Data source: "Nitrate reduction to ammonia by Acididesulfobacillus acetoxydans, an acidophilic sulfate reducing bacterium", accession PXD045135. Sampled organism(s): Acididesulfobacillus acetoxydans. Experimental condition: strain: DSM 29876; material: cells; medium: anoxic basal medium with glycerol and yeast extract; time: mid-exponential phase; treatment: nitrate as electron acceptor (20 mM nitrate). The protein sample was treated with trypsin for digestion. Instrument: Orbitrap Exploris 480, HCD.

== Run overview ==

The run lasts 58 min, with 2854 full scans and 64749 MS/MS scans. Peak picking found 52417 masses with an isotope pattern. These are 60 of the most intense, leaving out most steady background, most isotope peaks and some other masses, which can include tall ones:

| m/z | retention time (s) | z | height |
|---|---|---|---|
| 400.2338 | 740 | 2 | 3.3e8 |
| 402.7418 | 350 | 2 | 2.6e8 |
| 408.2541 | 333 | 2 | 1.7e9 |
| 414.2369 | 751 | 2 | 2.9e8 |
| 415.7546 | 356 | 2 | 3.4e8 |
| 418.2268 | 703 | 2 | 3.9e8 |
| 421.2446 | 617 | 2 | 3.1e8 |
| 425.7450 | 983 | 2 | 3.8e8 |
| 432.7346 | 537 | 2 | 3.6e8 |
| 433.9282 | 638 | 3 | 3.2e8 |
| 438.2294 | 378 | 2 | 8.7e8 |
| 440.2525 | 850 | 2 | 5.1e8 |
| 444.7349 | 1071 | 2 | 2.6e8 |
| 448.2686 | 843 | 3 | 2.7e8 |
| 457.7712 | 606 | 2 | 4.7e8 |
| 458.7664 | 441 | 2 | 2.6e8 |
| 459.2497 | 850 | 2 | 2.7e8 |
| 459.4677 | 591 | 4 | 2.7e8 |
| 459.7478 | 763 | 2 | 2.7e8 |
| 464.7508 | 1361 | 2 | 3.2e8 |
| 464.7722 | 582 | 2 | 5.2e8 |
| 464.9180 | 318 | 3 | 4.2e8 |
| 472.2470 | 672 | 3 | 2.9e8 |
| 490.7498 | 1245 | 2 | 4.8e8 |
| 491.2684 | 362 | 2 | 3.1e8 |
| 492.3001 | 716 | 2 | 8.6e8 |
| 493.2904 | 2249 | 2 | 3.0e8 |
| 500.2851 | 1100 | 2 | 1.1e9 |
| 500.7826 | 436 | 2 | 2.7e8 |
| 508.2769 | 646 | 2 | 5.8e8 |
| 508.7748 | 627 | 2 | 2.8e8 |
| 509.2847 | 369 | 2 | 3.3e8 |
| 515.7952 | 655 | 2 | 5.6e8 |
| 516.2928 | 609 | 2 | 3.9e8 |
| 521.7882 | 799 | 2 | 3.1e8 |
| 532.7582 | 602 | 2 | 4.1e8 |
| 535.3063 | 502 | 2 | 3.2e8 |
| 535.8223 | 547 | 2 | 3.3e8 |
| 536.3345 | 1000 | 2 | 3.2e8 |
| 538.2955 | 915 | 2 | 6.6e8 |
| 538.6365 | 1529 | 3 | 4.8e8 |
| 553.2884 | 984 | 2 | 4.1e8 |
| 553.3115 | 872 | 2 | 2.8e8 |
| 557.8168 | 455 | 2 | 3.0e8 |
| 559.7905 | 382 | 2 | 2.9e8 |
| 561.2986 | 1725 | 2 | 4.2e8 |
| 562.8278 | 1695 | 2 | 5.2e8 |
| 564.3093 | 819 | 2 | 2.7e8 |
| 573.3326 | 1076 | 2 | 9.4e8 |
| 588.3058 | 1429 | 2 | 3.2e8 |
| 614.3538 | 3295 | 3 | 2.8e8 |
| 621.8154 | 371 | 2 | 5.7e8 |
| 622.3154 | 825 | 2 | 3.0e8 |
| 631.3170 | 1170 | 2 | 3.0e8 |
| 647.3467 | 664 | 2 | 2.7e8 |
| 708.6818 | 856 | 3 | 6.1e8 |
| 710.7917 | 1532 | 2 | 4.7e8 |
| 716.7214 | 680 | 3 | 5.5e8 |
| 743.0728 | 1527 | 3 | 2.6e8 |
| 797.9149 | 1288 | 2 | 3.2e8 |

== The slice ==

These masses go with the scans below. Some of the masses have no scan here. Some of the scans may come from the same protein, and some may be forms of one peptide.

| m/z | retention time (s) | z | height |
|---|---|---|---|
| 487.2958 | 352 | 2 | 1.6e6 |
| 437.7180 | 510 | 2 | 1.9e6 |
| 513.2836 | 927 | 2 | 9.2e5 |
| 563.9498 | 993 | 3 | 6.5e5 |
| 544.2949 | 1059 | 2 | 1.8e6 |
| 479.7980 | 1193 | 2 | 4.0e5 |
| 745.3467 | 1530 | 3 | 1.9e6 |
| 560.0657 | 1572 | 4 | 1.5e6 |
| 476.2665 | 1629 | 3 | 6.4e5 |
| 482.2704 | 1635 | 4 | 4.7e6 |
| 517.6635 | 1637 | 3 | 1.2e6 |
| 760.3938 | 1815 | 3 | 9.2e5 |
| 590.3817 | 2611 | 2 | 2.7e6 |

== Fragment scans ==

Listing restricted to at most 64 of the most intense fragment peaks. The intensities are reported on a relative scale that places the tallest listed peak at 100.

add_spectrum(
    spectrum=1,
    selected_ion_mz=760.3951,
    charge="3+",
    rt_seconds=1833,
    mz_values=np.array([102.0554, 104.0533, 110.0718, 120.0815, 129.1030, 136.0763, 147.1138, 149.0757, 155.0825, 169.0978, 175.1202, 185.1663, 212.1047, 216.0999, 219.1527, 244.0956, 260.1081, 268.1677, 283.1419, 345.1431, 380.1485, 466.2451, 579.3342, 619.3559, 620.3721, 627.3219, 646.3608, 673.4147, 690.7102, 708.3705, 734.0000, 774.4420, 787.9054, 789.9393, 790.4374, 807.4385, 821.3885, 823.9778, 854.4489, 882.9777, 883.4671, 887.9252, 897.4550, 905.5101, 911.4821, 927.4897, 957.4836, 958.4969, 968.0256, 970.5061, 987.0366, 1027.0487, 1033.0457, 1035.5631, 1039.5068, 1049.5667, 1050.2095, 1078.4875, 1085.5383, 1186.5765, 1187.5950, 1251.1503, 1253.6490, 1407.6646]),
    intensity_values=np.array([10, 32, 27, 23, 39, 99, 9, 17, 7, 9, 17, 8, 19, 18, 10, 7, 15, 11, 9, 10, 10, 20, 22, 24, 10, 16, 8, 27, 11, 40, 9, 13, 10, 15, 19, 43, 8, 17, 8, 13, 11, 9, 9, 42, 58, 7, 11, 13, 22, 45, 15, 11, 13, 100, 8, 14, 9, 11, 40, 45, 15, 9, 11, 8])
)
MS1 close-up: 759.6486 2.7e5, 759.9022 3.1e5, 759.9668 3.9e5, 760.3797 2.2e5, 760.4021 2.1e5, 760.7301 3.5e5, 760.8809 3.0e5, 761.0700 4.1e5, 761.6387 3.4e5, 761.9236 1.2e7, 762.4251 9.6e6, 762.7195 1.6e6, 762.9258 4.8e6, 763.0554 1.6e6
Hits:
1. NTELGGEGSTGVDYLRTLAVAR: strong
Ion assignments:
mz,ion
175.1202,y1
789.9393,y15²⁺
882.9777,y17²⁺
911.4821,y18²⁺
968.0256,y19²⁺
216.0999,b2
345.1431,b3
244.0956,int. GGE
102.0554,immonium E
136.0763,immonium Y
790.4374,y15²⁺ iso1
Probably mixed in: LGYTDYVELGYAR, charge 2, m/z 760.38; its peaks: y4 466.2451, y6 708.3705, y7 807.4385, y8 970.5061, y9 1085.5383, y10 1186.5765

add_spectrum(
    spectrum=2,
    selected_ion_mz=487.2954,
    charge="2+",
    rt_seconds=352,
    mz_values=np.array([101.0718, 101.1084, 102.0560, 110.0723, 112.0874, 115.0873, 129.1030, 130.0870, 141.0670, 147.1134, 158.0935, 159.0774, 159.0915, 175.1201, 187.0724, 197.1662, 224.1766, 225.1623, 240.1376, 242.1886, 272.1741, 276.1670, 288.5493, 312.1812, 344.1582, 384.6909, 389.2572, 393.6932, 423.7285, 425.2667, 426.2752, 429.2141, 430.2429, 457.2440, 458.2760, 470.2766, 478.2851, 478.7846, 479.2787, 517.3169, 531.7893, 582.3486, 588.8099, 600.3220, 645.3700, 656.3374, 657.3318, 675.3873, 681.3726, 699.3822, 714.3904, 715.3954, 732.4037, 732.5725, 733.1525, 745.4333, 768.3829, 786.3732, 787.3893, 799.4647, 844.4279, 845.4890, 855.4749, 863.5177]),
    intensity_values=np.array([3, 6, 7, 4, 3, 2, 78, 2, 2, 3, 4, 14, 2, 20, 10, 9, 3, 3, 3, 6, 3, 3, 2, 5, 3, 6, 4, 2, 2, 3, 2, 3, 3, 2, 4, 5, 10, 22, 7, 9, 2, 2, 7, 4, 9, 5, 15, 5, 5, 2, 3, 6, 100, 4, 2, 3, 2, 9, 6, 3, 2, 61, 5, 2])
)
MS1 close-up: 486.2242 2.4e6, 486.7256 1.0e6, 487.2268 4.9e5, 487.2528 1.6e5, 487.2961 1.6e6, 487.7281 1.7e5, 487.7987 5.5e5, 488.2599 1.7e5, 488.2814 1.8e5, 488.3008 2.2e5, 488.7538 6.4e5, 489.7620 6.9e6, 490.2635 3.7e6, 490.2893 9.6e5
Hits:
1. KLSQQITR: very strong
Ion assignments:
mz,ion
175.1201,y1
276.1670,y2
389.2572,y3
517.3169,y4
645.3700,y5
732.4037,y6
845.4890,y7
242.1886,b2
799.4647,b7
158.0935,y1-NH3
714.3904,y6-H2O
224.1766,b2-H2O
225.1623,b2-NH3
101.1084,a1
478.2851,p-H2O²⁺
478.7846,p-NH3²⁺
344.1582,int. SQQ
457.2440,int. LSQQ
101.0718,immonium Q
112.0874,immonium R-NH3

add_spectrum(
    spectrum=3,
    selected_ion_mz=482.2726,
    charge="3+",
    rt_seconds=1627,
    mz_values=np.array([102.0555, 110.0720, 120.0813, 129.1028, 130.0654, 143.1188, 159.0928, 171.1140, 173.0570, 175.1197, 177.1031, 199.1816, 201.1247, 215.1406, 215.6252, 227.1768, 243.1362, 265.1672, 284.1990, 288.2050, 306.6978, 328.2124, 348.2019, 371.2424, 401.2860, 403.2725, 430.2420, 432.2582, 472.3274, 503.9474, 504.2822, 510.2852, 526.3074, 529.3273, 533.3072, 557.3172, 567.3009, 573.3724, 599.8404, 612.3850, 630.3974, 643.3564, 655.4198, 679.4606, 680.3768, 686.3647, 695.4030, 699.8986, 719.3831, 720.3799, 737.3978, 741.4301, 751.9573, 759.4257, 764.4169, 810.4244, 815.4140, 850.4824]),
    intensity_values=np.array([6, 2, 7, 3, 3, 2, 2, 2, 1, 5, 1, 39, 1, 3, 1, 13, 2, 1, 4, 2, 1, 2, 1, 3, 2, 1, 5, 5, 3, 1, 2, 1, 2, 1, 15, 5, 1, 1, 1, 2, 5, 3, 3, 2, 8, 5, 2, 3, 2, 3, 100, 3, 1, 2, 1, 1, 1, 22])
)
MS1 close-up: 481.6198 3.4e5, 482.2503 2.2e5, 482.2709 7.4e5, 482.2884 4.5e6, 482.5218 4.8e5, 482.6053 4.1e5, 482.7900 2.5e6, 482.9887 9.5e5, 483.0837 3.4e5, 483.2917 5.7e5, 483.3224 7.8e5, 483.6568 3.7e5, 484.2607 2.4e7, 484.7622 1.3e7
Hits:
1. RLTWEEGTALLR: strong
Ion assignments:
mz,ion
175.1197,y1
288.2050,y2
401.2860,y3
472.3274,y4
573.3724,y5
630.3974,y6
371.2424,b3
557.3172,b4
686.3647,b5
815.4140,b6
612.3850,y6-H2O
306.6978,y6-H2O²⁺
741.4301,y7-H2O
529.3273,a4
102.0555,immonium E
159.0928,immonium W
Probably mixed in: ILGFTGSLR, charge 2, m/z 482.29; its peaks: b2 227.1768, b3 284.1990, y4 432.2582, y5 533.3072, y6 680.3768, y7 737.3978, y8 850.4824

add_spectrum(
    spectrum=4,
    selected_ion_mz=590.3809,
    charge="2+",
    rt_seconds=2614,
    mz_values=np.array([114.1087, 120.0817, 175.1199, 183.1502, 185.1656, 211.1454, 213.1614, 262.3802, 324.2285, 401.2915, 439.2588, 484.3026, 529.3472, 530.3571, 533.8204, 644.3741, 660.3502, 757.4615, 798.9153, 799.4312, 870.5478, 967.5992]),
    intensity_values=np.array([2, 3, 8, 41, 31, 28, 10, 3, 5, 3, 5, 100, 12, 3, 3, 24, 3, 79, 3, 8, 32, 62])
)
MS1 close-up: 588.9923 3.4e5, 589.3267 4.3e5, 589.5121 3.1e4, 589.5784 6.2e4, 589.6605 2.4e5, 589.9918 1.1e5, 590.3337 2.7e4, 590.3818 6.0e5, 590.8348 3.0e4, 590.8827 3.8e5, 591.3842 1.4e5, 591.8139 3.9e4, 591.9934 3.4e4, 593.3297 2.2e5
Hits:
1. LVPLLDQLLR: very strong
Ion assignments:
mz,ion
175.1199,y1
401.2915,y3
529.3472,y4
644.3741,y5
757.4615,y6
870.5478,y7
967.5992,y8
484.3026,y8²⁺
213.1614,b2
185.1656,a2
183.1502,int. PL-CO
211.1454,int. PL
324.2285,int. PLL
439.2588,int. PLLD

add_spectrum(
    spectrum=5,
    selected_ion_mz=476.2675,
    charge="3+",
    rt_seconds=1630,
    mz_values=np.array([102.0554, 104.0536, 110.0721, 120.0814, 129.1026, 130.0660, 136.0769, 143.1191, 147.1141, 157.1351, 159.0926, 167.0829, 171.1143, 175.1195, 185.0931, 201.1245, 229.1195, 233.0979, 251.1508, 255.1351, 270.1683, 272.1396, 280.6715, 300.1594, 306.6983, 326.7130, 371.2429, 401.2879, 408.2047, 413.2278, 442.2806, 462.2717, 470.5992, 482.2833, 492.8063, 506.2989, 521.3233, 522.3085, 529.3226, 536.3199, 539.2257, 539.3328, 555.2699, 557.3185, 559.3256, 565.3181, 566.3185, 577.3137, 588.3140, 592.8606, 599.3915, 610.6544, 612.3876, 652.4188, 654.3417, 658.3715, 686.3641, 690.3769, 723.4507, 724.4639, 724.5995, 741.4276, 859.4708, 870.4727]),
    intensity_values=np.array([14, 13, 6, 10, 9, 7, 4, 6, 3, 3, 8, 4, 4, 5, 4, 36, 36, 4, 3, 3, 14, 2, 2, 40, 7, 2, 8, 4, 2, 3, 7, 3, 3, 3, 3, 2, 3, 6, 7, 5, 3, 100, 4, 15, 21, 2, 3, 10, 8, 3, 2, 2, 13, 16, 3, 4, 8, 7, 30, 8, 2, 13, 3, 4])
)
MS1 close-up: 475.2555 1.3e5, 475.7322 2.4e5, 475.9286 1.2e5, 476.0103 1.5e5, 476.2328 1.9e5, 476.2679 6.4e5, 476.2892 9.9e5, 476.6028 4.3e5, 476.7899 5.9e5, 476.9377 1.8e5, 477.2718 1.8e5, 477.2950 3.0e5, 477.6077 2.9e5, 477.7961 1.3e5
Compared with scan 3, the neutral mass is about 18.02 Da lighter. The peaks in common include that scan's b3, b4, b5, y1 and y3. Shifted by that mass: scan 3's y6 to 612.3876.
Hits:
1. RLTWEEGT(-18.01)ALLR: strong
Ion assignments:
mz,ion
175.1195,y1
401.2879,y3
612.3876,y6
306.6983,y6²⁺
741.4276,y7
870.4727,y8
371.2429,b3
557.3185,b4
686.3641,b5
408.2047,b6²⁺
529.3226,a4
658.3715,a5
102.0554,immonium E
159.0926,immonium W

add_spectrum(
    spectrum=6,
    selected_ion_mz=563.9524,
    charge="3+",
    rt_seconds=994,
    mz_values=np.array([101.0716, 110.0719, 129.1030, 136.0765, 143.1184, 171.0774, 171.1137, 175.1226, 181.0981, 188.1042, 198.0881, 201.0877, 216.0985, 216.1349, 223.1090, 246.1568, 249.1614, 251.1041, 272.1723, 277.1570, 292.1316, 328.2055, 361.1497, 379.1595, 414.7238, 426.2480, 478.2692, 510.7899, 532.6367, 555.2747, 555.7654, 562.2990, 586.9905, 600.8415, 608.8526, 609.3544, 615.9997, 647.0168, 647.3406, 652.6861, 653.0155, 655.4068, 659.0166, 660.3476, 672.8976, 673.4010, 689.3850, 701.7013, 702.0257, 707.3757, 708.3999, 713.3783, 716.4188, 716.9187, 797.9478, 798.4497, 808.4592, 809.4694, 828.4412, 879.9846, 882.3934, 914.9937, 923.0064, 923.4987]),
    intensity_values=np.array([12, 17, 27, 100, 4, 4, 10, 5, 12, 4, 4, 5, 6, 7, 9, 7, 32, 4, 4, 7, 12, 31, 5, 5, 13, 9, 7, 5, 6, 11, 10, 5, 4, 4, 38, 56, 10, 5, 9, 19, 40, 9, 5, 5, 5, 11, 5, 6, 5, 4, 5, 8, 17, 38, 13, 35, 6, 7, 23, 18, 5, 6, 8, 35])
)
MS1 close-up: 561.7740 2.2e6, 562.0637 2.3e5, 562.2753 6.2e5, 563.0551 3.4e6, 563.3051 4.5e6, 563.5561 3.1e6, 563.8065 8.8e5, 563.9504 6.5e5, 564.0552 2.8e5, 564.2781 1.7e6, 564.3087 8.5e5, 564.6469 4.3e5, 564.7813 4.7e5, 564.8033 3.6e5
Hits:
1. NTHYETLHVYGKEV: weak
Ion assignments:
mz,ion
216.0985,b2
660.3476,y11-H2O²⁺
198.0881,b2-H2O
188.1042,a2
110.0719,immonium H
136.0765,immonium Y

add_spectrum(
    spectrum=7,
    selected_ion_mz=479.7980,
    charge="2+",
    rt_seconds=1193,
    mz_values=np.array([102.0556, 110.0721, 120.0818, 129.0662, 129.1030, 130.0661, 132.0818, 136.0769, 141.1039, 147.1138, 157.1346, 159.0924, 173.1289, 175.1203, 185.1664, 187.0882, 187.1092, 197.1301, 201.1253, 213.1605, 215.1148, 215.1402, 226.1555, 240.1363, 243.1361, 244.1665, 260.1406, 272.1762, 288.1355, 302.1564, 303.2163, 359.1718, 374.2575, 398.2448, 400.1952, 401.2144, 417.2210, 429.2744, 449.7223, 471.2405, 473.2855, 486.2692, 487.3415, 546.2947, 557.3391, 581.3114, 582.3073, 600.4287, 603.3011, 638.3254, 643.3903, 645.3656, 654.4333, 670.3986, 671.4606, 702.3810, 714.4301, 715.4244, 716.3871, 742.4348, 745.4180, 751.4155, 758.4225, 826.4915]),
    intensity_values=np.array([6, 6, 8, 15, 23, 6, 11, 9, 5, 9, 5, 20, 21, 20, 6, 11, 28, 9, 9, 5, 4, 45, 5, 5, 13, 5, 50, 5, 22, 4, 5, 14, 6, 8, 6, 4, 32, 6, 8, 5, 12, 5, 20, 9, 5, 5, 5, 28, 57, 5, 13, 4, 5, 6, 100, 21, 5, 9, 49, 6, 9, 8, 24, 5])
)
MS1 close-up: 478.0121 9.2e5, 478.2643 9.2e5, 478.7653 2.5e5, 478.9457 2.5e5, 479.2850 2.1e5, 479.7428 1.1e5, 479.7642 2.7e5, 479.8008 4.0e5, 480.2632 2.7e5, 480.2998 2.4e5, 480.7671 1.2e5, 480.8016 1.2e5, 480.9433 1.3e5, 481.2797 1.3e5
Hits:
1. TWAILAKR: very strong
Ion assignments:
mz,ion
175.1203,y1
303.2163,y2
374.2575,y3
487.3415,y4
244.1665,y4²⁺
600.4287,y5
671.4606,y6
429.2744,y7²⁺
288.1355,b2
359.1718,b3
654.4333,y6-NH3
260.1406,a2
159.0924,immonium W

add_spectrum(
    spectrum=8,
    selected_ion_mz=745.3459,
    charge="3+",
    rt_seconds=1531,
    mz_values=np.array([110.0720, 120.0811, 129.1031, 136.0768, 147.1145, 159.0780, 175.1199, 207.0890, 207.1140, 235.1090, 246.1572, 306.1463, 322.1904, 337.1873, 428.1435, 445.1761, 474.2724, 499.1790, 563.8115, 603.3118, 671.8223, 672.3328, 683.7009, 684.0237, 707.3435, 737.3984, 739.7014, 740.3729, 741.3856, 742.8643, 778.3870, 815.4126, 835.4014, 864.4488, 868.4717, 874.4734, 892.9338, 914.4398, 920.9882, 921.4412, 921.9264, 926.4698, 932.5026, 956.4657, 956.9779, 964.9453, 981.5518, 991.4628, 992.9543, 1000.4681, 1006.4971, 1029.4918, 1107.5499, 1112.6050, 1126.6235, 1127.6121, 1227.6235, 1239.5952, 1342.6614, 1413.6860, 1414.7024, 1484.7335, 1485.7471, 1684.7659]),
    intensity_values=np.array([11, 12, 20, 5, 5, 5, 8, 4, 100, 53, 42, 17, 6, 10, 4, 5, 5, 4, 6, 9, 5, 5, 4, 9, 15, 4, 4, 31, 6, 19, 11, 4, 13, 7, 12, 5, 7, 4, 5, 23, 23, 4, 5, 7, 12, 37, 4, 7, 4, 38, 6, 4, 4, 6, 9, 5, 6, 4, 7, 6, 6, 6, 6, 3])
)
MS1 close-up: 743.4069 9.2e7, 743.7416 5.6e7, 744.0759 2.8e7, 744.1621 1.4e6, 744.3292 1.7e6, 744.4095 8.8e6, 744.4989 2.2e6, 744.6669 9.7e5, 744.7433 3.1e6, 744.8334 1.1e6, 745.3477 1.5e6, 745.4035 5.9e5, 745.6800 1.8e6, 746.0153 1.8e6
Hits:
1. SFASGDNAAADDMLKHELDAR: very strong
Ion assignments:
mz,ion
175.1199,y1
246.1572,y2
474.2724,y4
603.3118,y5
740.3729,y6
868.4717,y7
981.5518,y8
1112.6050,y9
1227.6235,y10
1342.6614,y11
671.8223,y11²⁺
1413.6860,y12
707.3435,y12²⁺
1484.7335,y13
742.8643,y13²⁺
778.3870,y14²⁺
835.4014,y15²⁺
921.4412,y17²⁺
964.9453,y18²⁺
1000.4681,y19²⁺
235.1090,b2
306.1463,b3
991.4628,y19-H2O²⁺
207.1140,a2
159.0780,int. AS
110.0720,immonium H
120.0811,immonium F
1485.7471,y13 iso1

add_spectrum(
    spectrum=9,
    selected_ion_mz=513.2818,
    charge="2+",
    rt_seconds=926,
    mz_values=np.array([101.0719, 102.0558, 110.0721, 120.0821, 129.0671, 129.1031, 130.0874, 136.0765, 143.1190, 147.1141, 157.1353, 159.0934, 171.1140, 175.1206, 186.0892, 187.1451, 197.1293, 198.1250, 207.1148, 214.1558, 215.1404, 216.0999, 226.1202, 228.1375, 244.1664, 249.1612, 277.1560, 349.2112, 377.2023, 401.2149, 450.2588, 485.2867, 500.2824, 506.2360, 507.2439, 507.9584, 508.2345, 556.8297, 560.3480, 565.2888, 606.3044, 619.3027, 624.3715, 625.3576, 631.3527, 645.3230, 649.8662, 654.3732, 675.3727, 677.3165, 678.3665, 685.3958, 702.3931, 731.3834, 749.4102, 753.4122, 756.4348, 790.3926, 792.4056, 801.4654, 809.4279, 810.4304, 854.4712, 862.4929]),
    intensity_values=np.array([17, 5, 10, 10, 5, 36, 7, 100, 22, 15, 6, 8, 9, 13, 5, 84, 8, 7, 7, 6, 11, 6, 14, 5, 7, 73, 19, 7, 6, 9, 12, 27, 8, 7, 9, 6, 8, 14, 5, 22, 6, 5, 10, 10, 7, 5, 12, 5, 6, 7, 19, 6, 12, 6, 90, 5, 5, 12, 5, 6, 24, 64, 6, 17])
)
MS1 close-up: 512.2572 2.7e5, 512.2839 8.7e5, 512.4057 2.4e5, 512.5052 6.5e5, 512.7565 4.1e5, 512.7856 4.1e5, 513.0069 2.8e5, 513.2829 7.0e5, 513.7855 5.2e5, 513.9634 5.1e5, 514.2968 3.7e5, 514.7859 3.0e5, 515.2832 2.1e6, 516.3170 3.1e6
Hits:
1. YLAIDTTTK: very strong
Ion assignments:
mz,ion
147.1141,y1
349.2112,y3
450.2588,y4
565.2888,y5
678.3665,y6
749.4102,y7
862.4929,y8
277.1560,b2
129.1031,y1-H2O
130.0874,y1-NH3
249.1612,a2
136.0765,immonium Y

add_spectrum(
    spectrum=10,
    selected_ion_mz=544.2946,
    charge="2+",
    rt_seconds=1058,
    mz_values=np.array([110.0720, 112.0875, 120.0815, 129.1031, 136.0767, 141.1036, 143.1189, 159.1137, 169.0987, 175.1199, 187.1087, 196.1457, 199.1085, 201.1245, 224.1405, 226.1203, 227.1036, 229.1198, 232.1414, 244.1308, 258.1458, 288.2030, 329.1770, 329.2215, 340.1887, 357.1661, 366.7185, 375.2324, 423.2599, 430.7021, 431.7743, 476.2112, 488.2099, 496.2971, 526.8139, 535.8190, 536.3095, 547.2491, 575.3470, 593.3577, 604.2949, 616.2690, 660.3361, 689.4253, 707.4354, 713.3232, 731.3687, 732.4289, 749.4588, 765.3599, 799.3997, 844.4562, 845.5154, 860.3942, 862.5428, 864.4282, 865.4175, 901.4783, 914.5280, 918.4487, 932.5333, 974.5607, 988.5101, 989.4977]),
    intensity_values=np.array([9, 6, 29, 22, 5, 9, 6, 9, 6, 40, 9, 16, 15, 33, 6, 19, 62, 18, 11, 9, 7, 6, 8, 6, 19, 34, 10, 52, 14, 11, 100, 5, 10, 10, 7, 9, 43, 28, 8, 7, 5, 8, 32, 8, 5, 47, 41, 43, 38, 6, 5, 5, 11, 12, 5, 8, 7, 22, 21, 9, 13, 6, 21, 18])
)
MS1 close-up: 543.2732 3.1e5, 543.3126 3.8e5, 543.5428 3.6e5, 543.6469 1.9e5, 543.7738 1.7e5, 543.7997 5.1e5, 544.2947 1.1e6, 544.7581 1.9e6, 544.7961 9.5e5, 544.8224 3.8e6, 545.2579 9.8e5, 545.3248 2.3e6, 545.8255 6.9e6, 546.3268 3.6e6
Hits:
1. VSGLALAEDGR: very strong
Ion assignments:
mz,ion
175.1199,y1
232.1414,y2
476.2112,y4
547.2491,y5
660.3361,y6
731.3687,y7
844.4562,y8
901.4783,y9
988.5101,y10
187.1087,b2
244.1308,b3
169.0987,b2-H2O
226.1203,b3-H2O
159.1137,a2
258.1458,int. SGL
112.0875,immonium R-NH3
Probably mixed in: DIFPQTSSHG, charge 2, m/z 544.76; its peaks: b2 229.1198, y5 488.2099, y6 616.2690, y7 713.3232, y8 860.3942

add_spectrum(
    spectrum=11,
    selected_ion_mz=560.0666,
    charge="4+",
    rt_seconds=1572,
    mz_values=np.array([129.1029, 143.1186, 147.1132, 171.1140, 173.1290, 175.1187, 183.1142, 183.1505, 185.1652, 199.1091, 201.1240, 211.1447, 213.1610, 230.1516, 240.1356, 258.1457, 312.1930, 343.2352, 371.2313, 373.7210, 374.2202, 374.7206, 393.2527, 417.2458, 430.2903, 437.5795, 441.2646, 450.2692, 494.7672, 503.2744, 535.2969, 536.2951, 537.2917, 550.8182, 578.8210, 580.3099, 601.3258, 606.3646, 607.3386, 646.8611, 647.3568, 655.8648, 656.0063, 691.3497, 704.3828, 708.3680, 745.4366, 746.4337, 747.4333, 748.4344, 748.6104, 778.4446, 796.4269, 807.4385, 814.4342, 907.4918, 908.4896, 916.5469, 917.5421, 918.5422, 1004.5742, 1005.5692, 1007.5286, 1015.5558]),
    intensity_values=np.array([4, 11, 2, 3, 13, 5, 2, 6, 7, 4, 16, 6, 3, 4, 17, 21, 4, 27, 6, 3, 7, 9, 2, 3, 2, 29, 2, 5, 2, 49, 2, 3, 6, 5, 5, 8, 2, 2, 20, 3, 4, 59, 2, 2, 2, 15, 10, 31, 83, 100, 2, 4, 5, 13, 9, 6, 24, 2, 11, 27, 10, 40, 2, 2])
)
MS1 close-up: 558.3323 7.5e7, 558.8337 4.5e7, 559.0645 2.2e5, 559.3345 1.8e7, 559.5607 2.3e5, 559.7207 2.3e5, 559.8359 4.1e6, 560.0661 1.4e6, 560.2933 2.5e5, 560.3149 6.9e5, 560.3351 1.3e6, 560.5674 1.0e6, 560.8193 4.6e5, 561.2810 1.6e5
Hits:
1. LKEAGLDSIPGGGAEILADRVR: strong
Ion assignments:
mz,ion
175.1187,y1
430.2903,y3
607.3386,y12²⁺
655.8648,y13²⁺
437.5795,y13³⁺
371.2313,b3
814.4342,b8
646.8611,y13-H2O²⁺
647.3568,y13-NH3²⁺
796.4269,b8-H2O
343.2352,a3

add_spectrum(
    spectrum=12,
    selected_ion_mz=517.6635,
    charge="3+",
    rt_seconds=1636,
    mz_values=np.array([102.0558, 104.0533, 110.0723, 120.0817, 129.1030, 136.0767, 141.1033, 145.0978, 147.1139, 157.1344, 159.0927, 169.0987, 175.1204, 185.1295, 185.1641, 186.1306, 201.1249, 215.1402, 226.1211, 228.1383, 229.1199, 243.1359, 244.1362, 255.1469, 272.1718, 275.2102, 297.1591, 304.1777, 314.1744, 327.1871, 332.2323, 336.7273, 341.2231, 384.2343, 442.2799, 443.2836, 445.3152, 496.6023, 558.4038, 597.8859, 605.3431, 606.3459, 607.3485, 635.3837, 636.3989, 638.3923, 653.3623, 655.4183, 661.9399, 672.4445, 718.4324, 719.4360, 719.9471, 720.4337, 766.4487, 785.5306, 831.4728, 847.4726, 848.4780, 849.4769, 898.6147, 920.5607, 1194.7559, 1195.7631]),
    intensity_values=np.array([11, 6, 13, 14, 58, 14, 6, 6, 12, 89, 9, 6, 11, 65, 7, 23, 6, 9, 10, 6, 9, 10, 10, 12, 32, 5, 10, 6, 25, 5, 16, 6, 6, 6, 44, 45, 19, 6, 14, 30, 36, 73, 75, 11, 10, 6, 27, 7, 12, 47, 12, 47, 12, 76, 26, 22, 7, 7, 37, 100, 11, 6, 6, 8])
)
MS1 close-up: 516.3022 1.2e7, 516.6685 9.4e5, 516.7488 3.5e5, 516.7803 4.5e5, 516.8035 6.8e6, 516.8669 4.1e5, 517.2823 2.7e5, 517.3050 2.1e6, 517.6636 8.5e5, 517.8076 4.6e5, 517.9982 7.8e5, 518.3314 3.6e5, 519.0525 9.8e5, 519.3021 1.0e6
Hits:
1. LDKPAQLLNLLGKK: very strong
Ion assignments:
mz,ion
147.1139,y1
275.2102,y2
332.2323,y3
445.3152,y4
558.4038,y5
672.4445,y6
336.7273,y6²⁺
785.5306,y7
898.6147,y8
1194.7559,y11
597.8859,y11²⁺
661.9399,y12²⁺
229.1199,b2
653.3623,b6
327.1871,b6²⁺
766.4487,b7
129.1030,y1-H2O
655.4183,y6-NH3
201.1249,a2
297.1591,int. PAQ
341.2231,int. LLN
1195.7631,y11 iso1
Probably mixed in: ALELYGIPR, charge 2, m/z 516.30; its peaks: y1 175.1204, b2 185.1295, y2 272.1718, b3 314.1744, y4 442.2799, y5 605.3431, y6 718.4324, y7 847.4726

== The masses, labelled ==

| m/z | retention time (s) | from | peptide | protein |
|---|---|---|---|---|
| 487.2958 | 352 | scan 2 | KLSQQITR | Protein-Npi-phosphohistidine-sugar phosphotransferase (A0A8S0WA05) |
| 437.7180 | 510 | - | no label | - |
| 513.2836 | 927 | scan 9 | YLAIDTTTK | 1-acylglycerophosphocholine O-acyltransferase (A0A8S0XB35) |
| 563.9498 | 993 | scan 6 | NTHYETLHVYGKEV (uncertain) | mqnC, if the peptide is right |
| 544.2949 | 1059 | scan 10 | VSGLALAEDGR | 1-acylglycerophosphocholine O-acyltransferase (A0A8S0XB35) |
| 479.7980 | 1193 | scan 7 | TWAILAKR | mqnC |
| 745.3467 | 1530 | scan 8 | SFASGDNAAADDMLKHELDAR | Protein-Npi-phosphohistidine-sugar phosphotransferase (A0A8S0WA05) |
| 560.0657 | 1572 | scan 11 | LKEAGLDSIPGGGAEILADRVR | mqnC |
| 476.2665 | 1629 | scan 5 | RLTWEEGT(-18.01)ALLR | mqnC |
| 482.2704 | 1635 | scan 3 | RLTWEEGTALLR | mqnC |
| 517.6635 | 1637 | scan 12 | LDKPAQLLNLLGKK | Protein-Npi-phosphohistidine-sugar phosphotransferase (A0A8S0WA05) |
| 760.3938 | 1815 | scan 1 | NTELGGEGSTGVDYLRTLAVAR | mqnC |
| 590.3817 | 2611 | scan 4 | LVPLLDQLLR | 1-acylglycerophosphocholine O-acyltransferase (A0A8S0XB35) |

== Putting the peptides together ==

- Scans 1, 3, 5, 7 and 11: 4 peptides of Cyclic dehypoxanthine futalosine synthase (mqnC, A0A8S0VXA0). These scans cover residues 5-12, 17-28, 163-184 and 255-276 of its 360 residues. Scan 6 may belong here too.
- Scans 2, 8 and 12: 3 peptides of Protein-Npi-phosphohistidine-sugar phosphotransferase (DEACI_3470, A0A8S0WA05). These scans cover residues 180-200, 619-632 and 691-698 of its 700 residues.
- Scans 4, 9 and 10: 3 peptides of 1-acylglycerophosphocholine O-acyltransferase (DEACI_0621, A0A8S0XB35). These scans cover residues 3-22 and 39-48 of its 247 residues.